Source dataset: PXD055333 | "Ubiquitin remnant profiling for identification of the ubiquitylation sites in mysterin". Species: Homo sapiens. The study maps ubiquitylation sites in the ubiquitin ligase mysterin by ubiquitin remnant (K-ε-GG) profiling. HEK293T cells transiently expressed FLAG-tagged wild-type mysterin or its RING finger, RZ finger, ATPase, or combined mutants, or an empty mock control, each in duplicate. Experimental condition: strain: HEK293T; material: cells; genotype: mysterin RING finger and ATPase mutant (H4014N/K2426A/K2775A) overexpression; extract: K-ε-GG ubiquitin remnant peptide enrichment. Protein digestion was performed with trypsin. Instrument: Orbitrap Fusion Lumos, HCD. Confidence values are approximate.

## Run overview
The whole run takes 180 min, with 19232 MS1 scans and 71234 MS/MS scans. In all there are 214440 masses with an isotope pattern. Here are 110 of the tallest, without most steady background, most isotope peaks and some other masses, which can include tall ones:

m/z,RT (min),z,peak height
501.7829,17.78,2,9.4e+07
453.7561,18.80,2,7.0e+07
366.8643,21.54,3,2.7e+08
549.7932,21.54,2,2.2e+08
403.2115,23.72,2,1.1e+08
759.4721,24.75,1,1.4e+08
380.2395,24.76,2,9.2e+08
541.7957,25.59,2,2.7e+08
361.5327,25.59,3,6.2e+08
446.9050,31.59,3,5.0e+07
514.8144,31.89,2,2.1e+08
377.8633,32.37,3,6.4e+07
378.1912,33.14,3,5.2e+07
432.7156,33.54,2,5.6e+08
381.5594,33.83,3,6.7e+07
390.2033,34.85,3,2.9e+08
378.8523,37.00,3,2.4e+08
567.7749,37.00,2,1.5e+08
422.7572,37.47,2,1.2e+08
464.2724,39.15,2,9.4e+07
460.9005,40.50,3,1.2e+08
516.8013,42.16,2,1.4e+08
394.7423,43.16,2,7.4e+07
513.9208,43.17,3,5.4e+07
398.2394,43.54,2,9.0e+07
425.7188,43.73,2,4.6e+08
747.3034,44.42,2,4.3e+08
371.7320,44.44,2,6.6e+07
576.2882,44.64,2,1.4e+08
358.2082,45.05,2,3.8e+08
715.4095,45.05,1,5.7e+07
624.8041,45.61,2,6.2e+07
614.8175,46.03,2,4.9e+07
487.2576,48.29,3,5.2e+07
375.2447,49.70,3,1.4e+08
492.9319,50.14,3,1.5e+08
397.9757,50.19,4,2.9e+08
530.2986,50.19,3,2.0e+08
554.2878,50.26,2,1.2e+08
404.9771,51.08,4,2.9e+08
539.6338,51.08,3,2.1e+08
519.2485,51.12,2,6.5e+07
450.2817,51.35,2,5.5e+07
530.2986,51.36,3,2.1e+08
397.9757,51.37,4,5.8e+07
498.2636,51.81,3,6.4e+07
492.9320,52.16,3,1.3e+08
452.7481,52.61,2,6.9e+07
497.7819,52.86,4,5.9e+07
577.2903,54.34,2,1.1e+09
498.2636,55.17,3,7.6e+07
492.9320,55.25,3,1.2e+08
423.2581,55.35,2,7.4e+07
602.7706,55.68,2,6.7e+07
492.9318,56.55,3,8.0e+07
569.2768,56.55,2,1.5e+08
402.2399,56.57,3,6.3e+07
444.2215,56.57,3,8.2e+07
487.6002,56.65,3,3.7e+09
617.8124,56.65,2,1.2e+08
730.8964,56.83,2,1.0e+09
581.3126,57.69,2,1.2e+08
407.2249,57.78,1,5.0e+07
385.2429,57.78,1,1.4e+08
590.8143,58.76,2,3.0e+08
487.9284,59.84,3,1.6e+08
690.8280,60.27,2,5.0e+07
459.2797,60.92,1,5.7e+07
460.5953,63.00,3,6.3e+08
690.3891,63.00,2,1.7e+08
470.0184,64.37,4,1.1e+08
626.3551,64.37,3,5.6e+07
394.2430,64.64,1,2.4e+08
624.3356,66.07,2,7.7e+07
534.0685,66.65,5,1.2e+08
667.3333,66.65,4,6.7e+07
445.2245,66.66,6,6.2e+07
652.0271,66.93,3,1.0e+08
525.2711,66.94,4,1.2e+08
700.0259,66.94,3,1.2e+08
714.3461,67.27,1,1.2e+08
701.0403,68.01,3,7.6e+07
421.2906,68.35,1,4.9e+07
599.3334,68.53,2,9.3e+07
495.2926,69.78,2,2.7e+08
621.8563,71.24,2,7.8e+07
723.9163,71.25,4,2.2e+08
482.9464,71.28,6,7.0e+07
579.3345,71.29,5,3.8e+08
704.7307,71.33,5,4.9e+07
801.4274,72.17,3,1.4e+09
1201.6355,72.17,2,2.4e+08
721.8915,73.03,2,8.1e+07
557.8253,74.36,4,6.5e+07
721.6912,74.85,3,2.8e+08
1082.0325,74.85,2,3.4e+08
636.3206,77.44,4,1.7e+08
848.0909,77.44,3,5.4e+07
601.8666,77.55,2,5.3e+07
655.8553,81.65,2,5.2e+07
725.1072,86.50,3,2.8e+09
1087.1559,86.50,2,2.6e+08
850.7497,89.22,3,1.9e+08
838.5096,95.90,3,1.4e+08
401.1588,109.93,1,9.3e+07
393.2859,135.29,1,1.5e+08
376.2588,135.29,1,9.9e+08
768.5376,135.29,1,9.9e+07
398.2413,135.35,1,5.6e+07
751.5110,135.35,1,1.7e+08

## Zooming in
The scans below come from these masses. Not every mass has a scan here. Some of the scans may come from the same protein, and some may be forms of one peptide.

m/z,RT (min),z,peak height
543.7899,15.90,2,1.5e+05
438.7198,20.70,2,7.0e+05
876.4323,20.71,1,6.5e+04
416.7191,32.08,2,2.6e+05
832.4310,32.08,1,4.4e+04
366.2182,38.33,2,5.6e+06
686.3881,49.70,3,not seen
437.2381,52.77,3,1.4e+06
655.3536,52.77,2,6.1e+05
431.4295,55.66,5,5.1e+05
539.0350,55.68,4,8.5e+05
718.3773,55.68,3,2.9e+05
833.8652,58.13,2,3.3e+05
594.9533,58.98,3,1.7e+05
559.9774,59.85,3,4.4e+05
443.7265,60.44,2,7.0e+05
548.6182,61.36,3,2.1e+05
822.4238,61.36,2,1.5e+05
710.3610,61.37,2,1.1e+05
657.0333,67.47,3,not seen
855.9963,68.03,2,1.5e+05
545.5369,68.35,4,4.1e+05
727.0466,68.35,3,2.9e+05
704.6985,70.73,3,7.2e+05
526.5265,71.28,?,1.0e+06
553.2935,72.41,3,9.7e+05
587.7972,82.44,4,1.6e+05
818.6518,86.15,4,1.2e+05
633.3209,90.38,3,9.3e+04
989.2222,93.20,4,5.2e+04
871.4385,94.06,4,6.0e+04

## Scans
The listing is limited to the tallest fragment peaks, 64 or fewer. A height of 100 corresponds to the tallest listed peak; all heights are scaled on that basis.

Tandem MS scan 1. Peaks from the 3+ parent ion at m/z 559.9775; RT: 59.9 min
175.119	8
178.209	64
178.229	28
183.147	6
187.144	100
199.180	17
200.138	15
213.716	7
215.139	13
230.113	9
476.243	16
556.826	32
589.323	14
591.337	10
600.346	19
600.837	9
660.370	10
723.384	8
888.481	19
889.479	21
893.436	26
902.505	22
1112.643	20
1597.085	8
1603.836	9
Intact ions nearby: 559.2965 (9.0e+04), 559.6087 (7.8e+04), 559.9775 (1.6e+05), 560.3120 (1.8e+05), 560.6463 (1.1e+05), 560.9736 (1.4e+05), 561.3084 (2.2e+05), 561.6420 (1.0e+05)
Proposed peptides:
1. TIYTSPIK[+114.0429]ALSNQK, 99%
Source protein: Superkiller complex protein 2 (SKIC2, Q15477)
Ion assignments: 187.144 = a2, 556.826 = y9^2, 902.505 = y7, 1112.643 = y9, 600.346 = y10^2, 476.243 = y4, 589.323 = y5, 215.139 = b2, 591.337 = y10-H2O^2, 660.370 = y6, 230.113 = y4-NH3^2, 723.384 = y12-H2O^2

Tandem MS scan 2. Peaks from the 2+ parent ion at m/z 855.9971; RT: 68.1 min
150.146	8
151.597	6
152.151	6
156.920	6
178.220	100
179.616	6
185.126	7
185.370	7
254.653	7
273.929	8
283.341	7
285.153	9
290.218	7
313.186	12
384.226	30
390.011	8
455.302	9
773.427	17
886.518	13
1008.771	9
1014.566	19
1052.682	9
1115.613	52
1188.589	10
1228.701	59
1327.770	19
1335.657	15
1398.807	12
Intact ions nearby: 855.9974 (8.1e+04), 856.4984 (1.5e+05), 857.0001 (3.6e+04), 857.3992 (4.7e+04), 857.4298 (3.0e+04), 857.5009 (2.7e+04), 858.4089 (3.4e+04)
Proposed peptides:
1. VVNAVLTQIDQIK[+114.0429]R, 99%
Source protein: Pachytene checkpoint protein 2 homolog (TRIP13, Q15645)
Ion assignments: 1228.701 = y9, 1115.613 = y8, 384.226 = b4, 1327.770 = y10, 1014.566 = y7, 773.427 = y5, 886.518 = y6, 1398.807 = y11, 313.186 = b3, 285.153 = int VNA

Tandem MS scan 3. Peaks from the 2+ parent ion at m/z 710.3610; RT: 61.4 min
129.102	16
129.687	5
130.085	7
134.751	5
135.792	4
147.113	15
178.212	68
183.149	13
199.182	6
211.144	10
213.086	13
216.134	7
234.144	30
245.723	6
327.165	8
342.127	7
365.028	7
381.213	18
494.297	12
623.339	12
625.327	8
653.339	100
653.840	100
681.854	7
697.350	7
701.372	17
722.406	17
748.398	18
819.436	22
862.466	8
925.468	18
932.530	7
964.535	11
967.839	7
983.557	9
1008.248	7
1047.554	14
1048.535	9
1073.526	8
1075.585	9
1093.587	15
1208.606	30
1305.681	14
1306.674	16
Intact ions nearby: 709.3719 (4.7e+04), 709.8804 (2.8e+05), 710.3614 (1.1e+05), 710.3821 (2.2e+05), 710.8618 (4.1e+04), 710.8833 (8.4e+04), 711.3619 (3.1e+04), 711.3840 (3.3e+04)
Proposed peptides:
1. ESGVDIAAGNM[+15.9949]LVK, 90%
Source protein: Trifunctional purine biosynthetic protein adenosine-3 (GART, P22102)
Ion assignments: 819.436 = y8, 748.398 = y7, 129.102 = y1-H2O, 147.113 = y1, 1047.554 = y10, 983.557 = y10-CH4SO, 932.530 = y9, 130.085 = y1-NH3

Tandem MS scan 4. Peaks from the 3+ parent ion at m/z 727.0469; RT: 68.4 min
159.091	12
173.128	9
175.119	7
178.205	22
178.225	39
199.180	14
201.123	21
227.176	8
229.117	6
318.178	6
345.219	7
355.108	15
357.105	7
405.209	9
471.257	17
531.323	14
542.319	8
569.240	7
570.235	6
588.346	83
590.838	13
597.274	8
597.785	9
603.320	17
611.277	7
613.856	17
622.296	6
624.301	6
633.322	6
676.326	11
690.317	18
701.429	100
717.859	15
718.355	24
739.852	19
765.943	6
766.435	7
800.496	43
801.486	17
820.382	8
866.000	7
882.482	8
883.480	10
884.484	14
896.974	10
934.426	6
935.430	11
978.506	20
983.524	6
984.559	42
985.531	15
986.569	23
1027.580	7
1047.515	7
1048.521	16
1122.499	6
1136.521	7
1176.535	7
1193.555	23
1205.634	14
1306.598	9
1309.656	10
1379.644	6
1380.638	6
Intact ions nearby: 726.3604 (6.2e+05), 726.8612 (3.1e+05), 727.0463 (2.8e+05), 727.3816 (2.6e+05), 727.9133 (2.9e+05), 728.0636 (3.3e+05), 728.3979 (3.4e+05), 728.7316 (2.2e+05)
Proposed peptides:
1. DIQQHK[+114.0429]EEAWVIGSVVAR, 99%
Source protein: Trifunctional purine biosynthetic protein adenosine-3 (GART, P22102)
Ion assignments: 701.429 = y7, 588.346 = y6, 800.496 = y8, 986.569 = y9, 1193.555 = b9, 201.123 = a2, 739.852 = b11^2, 690.317 = b10^2, 531.323 = y5, 159.091 = imm. W, 597.274 = b9^2, 345.219 = y3, 175.119 = y1, 1176.535 = b9-NH3, 1122.499 = b8, 622.296 = b5, 229.117 = b2, 1380.638 = b10 iso1, 1379.644 = b10

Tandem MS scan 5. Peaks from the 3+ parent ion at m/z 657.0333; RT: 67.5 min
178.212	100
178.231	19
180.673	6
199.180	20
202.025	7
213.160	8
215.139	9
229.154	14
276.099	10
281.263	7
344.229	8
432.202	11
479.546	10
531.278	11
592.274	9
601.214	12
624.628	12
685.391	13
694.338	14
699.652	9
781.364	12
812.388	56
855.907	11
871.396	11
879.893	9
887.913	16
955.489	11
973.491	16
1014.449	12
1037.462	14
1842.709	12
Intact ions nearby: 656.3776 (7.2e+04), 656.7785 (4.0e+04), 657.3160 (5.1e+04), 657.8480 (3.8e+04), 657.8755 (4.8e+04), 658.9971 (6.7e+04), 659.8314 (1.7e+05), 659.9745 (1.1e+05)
Proposed peptides: none found

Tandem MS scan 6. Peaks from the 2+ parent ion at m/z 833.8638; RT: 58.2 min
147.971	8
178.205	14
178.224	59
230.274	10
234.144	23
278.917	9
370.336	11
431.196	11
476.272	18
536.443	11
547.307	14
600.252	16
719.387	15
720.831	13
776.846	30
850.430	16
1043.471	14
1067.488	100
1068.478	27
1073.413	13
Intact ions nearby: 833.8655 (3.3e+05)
Proposed peptides:
1. [-17.0265]-QDMK[+114.0429]GC[+57.0215]MTAAEISK, 99%
Source protein: ADP-ribosylation factor-like protein 5B (ARL5B, Q96KC2)
Ion assignments: 1067.488 = y10, 234.144 = y2, 476.272 = y4, 600.252 = b4, 850.430 = y8, 719.387 = y7, 547.307 = y5, 720.831 = y12^2

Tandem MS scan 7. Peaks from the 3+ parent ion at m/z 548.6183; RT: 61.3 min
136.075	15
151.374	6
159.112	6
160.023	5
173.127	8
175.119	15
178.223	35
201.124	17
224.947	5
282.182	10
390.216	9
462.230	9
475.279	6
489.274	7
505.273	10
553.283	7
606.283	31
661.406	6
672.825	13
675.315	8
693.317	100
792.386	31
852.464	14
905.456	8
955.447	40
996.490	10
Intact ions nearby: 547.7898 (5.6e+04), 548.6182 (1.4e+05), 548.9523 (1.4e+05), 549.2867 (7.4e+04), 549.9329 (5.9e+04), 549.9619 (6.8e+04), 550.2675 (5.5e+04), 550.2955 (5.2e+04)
Proposed peptides:
1. ISVFK[+114.0429]YVSGSSAER, 99%
Source protein: Rhomboid domain-containing protein 2 (RHBDD2, Q6NTF9)
Ion assignments: 693.317 = y7, 955.447 = y9, 606.283 = y6, 792.386 = y8, 201.124 = b2, 175.119 = y1, 136.075 = imm. Y, 852.464 = b6, 672.825 = y11^2, 505.273 = int K[+114.0429]YV, 282.182 = b3-H2O, 462.230 = y4, 390.216 = int FK[+114.0429], 173.127 = a2

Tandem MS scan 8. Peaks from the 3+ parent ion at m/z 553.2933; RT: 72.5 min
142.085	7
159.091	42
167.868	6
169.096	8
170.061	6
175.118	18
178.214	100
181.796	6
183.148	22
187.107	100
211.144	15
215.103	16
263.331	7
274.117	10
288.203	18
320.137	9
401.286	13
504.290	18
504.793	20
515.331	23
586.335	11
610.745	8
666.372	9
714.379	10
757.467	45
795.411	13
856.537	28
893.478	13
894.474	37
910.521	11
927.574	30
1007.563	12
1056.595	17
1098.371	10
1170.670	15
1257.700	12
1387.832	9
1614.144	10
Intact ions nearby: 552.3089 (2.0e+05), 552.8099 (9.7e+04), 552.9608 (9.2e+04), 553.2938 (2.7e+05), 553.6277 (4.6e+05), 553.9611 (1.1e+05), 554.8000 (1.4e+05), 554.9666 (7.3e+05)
Proposed peptides:
1. DVWSNEAVK[+114.0429]NIIR, 99%
Source protein: UBX domain-containing protein 7 (UBXN7, O94888)
Ion assignments: 187.107 = a2, 757.467 = y5, 159.091 = imm. W, 927.574 = y7, 856.537 = y6, 515.331 = y4, 175.118 = y1, 288.203 = y2, 215.103 = b2, 401.286 = y3, 1257.700 = y10, 274.117 = int WS

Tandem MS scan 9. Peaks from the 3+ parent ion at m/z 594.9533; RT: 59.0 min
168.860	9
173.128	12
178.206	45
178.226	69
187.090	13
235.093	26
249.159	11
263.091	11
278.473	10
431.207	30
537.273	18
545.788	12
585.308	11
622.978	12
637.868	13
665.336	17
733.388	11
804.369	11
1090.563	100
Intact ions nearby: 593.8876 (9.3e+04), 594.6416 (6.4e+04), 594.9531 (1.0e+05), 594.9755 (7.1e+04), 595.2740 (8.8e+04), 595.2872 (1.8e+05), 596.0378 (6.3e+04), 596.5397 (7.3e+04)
Proposed peptides:
1. MMMGK[+114.0429]PSQLQSQFR, 90%
Source protein: Superkiller complex protein 2 (SKIC2, Q15477)
Ion assignments: 1090.563 = y9, 431.207 = int MGK[+114.0429], 235.093 = a2, 537.273 = y4, 665.336 = y5, 545.788 = y9^2, 263.091 = b2

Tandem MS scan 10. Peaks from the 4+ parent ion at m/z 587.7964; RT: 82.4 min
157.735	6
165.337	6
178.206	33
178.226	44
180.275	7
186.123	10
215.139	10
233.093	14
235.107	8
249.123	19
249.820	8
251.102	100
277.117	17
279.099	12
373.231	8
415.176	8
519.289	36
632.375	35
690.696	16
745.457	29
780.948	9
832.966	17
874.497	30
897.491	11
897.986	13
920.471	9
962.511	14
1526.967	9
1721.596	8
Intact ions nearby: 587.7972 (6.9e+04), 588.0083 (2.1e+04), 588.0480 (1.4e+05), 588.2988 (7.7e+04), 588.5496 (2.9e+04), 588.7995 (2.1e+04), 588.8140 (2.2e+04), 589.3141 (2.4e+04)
Proposed peptides: unassigned

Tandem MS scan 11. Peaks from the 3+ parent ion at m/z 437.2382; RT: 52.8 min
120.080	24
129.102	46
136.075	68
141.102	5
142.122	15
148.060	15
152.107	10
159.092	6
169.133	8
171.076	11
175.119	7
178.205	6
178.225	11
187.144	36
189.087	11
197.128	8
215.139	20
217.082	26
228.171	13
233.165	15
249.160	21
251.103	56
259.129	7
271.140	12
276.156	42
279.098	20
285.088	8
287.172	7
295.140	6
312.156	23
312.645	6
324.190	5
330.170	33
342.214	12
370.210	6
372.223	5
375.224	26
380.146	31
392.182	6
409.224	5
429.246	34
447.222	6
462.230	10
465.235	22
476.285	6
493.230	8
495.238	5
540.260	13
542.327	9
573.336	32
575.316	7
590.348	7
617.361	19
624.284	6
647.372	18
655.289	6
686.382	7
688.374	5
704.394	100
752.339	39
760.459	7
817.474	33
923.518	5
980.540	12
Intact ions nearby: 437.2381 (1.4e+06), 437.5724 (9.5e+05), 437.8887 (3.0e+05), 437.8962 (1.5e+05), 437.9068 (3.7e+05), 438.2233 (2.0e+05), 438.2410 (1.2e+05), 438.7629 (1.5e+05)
Proposed peptides:
1. LTDYISK[+114.0429]VKE, 99%
Source protein: PRA1 family protein 3 (ARL6IP5, O75915)
Ion assignments: 704.394 = y5, 136.075 = imm. Y, 251.103 = int DY-CO, 276.156 = y2, 187.144 = a2, 429.246 = int SK[+114.0429]V, 330.170 = b3, 817.474 = y6, 380.146 = int TDY, 375.224 = y3, 217.082 = int TD, 312.156 = b3-H2O, 465.235 = a4, 279.098 = int DY, 215.139 = b2, 617.361 = y4, 148.060 = y1, 228.171 = int VK, 342.214 = int K[+114.0429]V, 980.540 = y7, 189.087 = int TD-CO, 542.327 = int ISK[+114.0429]V, 493.230 = b4, 197.128 = b2-H2O, 686.382 = y5-H2O, 259.129 = y2-NH3, 392.182 = int DYI

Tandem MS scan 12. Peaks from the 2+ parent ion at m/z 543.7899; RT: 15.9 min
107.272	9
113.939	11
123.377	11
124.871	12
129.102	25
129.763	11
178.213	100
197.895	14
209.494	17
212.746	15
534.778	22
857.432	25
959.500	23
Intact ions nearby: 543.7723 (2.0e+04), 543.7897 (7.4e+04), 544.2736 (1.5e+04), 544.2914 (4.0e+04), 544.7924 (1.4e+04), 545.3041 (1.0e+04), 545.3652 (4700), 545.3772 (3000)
Proposed peptides:
1. KTATAVAHC[+57.0215]K, 60%
Source protein: Small ribosomal subunit protein uS9 (RPS16, P62249), if the peptide is right
Ion assignments: 857.432 = y8, 129.102 = y1-H2O, 534.778 = p-H2O^2

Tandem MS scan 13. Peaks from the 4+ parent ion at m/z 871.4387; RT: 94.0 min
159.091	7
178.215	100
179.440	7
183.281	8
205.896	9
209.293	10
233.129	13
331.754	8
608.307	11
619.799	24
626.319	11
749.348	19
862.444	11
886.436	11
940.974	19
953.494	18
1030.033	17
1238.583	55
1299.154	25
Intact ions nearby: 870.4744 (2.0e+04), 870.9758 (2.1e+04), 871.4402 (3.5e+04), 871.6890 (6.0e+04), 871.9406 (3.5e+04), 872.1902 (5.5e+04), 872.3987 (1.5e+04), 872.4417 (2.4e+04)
Proposed peptides:
1. GPATAEVPYPDDLVGFK[+114.0429]LFLPEGPC[+57.0215]DHTVVK, 60%
Source protein: Superkiller complex protein 2 (SKIC2, Q15477), if the peptide is right
Ion assignments: 1238.583 = y11, 1299.154 = y22^2, 619.799 = y11^2, 626.319 = b7, 886.436 = b9, 608.307 = b7-H2O

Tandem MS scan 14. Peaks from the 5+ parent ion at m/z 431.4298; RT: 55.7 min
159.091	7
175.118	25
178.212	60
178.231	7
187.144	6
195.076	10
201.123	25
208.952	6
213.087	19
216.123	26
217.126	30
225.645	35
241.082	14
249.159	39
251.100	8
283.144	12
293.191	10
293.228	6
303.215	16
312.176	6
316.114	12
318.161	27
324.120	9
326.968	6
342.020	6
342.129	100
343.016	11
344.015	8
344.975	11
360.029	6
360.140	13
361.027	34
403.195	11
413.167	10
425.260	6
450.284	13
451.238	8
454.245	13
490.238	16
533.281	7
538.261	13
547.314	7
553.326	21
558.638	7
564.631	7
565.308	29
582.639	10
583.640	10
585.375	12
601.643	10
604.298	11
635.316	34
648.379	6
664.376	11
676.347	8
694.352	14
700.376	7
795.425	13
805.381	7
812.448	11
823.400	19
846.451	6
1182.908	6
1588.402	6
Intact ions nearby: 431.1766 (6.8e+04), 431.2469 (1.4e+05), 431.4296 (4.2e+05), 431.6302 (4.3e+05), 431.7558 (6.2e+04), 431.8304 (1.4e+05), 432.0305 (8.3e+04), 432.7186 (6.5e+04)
Proposed peptides:
1. YLQSVRPLMK[+114.0429]EEDFKR, 90%
Source protein: Carnitine O-palmitoyltransferase 1, liver isoform (CPT1A, P50416)
Ion assignments: 249.159 = a2, 225.645 = y3^2, 565.308 = y4, 175.118 = y1, 823.400 = y6, 303.215 = y2, 694.352 = y5, 450.284 = y3, 403.195 = y6-H2O^2, 583.640 = y13^3, 676.347 = y5-H2O, 805.381 = y6-H2O

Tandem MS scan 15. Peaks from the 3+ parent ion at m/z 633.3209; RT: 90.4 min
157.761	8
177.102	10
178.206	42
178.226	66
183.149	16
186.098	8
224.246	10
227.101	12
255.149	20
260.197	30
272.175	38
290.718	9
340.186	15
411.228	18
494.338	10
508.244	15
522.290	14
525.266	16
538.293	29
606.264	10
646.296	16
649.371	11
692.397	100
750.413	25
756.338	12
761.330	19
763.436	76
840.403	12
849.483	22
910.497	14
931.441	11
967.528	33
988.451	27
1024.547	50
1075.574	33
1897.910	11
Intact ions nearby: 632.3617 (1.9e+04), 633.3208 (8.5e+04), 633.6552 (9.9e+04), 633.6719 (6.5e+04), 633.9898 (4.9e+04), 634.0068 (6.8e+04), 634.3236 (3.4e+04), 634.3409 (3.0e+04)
Proposed peptides:
1. SGC[+57.0215]K[+114.0429]VDLGGFAGLFDLK, 99%
Source protein: Trifunctional purine biosynthetic protein adenosine-3 (GART, P22102)
Ion assignments: 692.397 = y6, 763.436 = y7, 1024.547 = y10, 967.528 = y9, 260.197 = y2, 988.451 = b9, 761.330 = b6, 646.296 = b5, 522.290 = y4, 910.497 = y8, 931.441 = b8

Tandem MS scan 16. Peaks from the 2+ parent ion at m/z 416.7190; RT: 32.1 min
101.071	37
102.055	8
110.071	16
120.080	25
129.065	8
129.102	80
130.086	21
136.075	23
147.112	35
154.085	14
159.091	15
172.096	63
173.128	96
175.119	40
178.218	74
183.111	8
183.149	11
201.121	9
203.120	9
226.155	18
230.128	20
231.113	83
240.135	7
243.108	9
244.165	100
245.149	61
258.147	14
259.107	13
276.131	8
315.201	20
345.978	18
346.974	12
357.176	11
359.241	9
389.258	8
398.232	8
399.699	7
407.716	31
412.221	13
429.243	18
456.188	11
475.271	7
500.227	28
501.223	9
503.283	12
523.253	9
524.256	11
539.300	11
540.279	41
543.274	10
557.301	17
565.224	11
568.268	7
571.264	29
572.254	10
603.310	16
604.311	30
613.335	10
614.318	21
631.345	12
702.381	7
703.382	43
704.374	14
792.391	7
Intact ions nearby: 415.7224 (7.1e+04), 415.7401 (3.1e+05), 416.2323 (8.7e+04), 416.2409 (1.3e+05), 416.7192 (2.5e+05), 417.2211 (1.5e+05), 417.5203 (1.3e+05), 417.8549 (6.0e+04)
Proposed peptides:
1. QFQNAPK, 99%
Source protein: Copine-3 (CPNE3, O75131)
Ion assignments: 244.165 = y2, 129.102 = y1-H2O, 540.279 = y5-NH3, 101.071 = a1, 147.112 = y1, 407.716 = p-H2O^2, 571.264 = b5-H2O, 500.227 = b4-H2O, 120.080 = imm. F, 130.086 = y1-NH3, 315.201 = y3, 429.243 = y4, 226.155 = y2-H2O, 557.301 = y5, 704.374 = y6, 259.107 = b2-NH3, 412.221 = y4-NH3, 276.131 = b2

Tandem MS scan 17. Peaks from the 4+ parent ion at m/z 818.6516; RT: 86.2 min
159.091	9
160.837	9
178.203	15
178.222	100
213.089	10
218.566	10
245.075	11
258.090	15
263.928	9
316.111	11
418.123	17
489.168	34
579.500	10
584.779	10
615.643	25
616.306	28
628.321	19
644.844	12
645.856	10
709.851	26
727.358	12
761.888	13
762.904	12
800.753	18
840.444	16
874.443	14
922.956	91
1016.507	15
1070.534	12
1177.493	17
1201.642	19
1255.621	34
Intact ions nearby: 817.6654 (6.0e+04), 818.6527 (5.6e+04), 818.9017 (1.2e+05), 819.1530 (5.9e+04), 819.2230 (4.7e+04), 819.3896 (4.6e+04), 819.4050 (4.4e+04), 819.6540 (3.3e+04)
Proposed peptides:
1. [+42.0106]-MDEAVGDLK[+114.0429]QALPC[+57.0215]VAESPTVHVEVHQR, 60%
Source protein: Pachytene checkpoint protein 2 homolog (TRIP13, Q15645), if the peptide is right
Ion assignments: 922.956 = y16^2, 489.168 = b4, 615.643 = y16^3, 1201.642 = y10, 418.123 = b3, 874.443 = y15^2, 1070.534 = y19-NH3^2, 644.844 = y11^2

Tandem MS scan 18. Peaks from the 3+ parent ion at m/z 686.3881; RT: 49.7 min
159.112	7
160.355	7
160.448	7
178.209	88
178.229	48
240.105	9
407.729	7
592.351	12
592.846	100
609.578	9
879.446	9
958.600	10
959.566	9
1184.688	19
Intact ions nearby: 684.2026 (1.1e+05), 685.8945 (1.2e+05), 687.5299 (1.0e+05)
Proposed peptides: no reliable match

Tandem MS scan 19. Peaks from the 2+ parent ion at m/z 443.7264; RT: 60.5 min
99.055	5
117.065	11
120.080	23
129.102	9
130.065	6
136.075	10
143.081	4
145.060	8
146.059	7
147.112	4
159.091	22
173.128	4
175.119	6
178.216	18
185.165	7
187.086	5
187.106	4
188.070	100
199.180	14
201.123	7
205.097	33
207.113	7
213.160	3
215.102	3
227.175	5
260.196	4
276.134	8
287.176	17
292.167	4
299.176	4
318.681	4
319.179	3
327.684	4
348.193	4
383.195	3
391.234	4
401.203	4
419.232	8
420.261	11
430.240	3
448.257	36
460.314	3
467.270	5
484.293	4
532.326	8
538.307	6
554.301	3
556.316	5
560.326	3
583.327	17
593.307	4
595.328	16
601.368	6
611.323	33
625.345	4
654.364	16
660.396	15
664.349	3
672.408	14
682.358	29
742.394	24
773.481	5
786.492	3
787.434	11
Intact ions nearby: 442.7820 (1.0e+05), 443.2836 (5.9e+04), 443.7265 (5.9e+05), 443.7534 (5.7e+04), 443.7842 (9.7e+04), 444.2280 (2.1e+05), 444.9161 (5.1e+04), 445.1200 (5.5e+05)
Proposed peptides: none found

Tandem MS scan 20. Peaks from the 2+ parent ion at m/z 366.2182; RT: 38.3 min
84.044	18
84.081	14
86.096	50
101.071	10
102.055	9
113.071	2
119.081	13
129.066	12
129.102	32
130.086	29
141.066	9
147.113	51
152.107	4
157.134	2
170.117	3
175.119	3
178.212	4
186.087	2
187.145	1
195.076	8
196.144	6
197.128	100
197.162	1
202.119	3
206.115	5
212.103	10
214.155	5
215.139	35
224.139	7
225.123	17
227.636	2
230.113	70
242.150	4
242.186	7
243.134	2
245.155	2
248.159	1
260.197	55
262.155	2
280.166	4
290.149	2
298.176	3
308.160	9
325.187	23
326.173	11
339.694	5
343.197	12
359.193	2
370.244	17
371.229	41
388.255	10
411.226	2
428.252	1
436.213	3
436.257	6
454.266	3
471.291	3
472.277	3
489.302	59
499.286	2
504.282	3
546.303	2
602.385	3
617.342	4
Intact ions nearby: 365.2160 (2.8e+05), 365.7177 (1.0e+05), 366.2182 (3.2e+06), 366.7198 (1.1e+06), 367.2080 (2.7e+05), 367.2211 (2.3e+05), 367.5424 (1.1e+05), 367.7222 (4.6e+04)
Proposed peptides: unidentified

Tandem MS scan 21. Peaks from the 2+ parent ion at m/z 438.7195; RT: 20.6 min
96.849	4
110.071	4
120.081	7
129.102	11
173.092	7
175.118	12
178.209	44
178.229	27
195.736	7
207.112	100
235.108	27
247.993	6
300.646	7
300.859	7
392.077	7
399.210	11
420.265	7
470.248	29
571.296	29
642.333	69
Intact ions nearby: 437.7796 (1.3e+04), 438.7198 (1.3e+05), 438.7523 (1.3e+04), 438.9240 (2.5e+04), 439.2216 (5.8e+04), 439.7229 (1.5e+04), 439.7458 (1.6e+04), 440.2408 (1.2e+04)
Proposed peptides:
1. SFATASHR, 99%
Source protein: Bcl-2-associated transcription factor 1 (BCLAF1, Q9NYF8)
Ion assignments: 207.112 = a2, 642.333 = y6, 571.296 = y5, 470.248 = y4, 235.108 = b2, 175.118 = y1, 399.210 = y3, 120.081 = imm. F, 173.092 = int AT, 110.071 = imm. H

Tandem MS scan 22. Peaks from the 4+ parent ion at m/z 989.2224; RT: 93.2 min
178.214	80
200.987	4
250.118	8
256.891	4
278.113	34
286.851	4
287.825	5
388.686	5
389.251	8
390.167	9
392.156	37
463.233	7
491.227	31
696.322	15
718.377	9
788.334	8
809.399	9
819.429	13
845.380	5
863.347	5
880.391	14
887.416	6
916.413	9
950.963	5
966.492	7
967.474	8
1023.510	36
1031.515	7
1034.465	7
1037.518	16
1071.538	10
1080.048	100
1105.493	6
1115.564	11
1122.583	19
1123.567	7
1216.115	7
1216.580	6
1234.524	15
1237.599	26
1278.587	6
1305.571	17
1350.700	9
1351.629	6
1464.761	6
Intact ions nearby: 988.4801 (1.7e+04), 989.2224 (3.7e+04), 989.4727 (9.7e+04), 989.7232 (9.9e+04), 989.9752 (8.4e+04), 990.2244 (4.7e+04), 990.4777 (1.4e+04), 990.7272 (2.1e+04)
Proposed peptides:
1. NYNVPYEPDSVVM[+15.9949]AEAPPGVETDLIDVGFTDDVK[+114.0429]K, 90%
Source protein: IST1 homolog (IST1, P53990)
Ion assignments: 1080.048 = y19^2, 392.156 = b3, 1023.510 = y8, 278.113 = b2, 491.227 = b4, 1237.599 = y10, 1122.583 = y9, 880.391 = b7, 819.429 = y6, 1115.564 = y20^2, 1071.538 = y19-NH3^2, 390.167 = int PYE, 1350.700 = y11, 718.377 = y5, 389.251 = y2, 250.118 = a2, 463.233 = a4, 966.492 = y7, 1031.515 = y18^2, 1278.587 = b11, 863.347 = b7-NH3

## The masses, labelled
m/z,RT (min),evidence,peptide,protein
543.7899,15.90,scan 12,KTATAVAHC[+57.0215]K (uncertain),"RPS16, if the peptide is right"
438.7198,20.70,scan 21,SFATASHR,BCLAF1
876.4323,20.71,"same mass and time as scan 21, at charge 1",SFATASHR,BCLAF1
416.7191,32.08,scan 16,QFQNAPK,CPNE3
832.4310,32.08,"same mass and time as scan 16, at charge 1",QFQNAPK,CPNE3
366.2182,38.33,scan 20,unlabelled,-
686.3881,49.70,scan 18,unlabelled,-
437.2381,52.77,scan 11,LTDYISK[+114.0429]VKE,ARL6IP5
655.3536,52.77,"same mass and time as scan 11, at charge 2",LTDYISK[+114.0429]VKE,ARL6IP5
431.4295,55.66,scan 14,YLQSVRPLMK[+114.0429]EEDFKR,CPT1A
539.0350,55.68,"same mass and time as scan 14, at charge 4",YLQSVRPLMK[+114.0429]EEDFKR,CPT1A
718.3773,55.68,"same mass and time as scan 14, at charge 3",YLQSVRPLMK[+114.0429]EEDFKR,CPT1A
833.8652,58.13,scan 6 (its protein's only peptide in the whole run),[-17.0265]-QDMK[+114.0429]GC[+57.0215]MTAAEISK,ARL5B (rests on one peptide)
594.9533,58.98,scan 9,MMMGK[+114.0429]PSQLQSQFR,SKIC2
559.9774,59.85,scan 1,TIYTSPIK[+114.0429]ALSNQK,SKIC2
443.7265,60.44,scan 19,unlabelled,-
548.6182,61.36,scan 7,ISVFK[+114.0429]YVSGSSAER,RHBDD2
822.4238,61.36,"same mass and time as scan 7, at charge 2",ISVFK[+114.0429]YVSGSSAER,RHBDD2
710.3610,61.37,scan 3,ESGVDIAAGNM[+15.9949]LVK,GART
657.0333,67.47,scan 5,unlabelled,-
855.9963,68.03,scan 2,VVNAVLTQIDQIK[+114.0429]R,TRIP13
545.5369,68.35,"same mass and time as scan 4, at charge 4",DIQQHK[+114.0429]EEAWVIGSVVAR,GART
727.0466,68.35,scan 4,DIQQHK[+114.0429]EEAWVIGSVVAR,GART
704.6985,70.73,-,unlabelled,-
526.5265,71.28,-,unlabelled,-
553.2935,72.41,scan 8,DVWSNEAVK[+114.0429]NIIR,UBXN7
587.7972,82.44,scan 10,unlabelled,-
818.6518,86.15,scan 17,[+42.0106]-MDEAVGDLK[+114.0429]QALPC[+57.0215]VAESPTVHVEVHQR (uncertain),"TRIP13, if the peptide is right"
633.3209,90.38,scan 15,SGC[+57.0215]K[+114.0429]VDLGGFAGLFDLK,GART
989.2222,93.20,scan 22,NYNVPYEPDSVVM[+15.9949]AEAPPGVETDLIDVGFTDDVK[+114.0429]K,IST1
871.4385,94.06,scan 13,GPATAEVPYPDDLVGFK[+114.0429]LFLPEGPC[+57.0215]DHTVVK (uncertain),"SKIC2, if the peptide is right"

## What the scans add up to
- Scans 1 and 9: 2 peptides of Superkiller complex protein 2 (SKIC2, Q15477). These scans cover residues 356-369 and 732-745 of its 1246 residues. Scan 13 may belong here too.
- Scans 3, 4 and 15: 3 peptides of Trifunctional purine biosynthetic protein adenosine-3 (GART, P22102). These scans cover residues 439-452, 464-480 and 752-769 of its 1010 residues.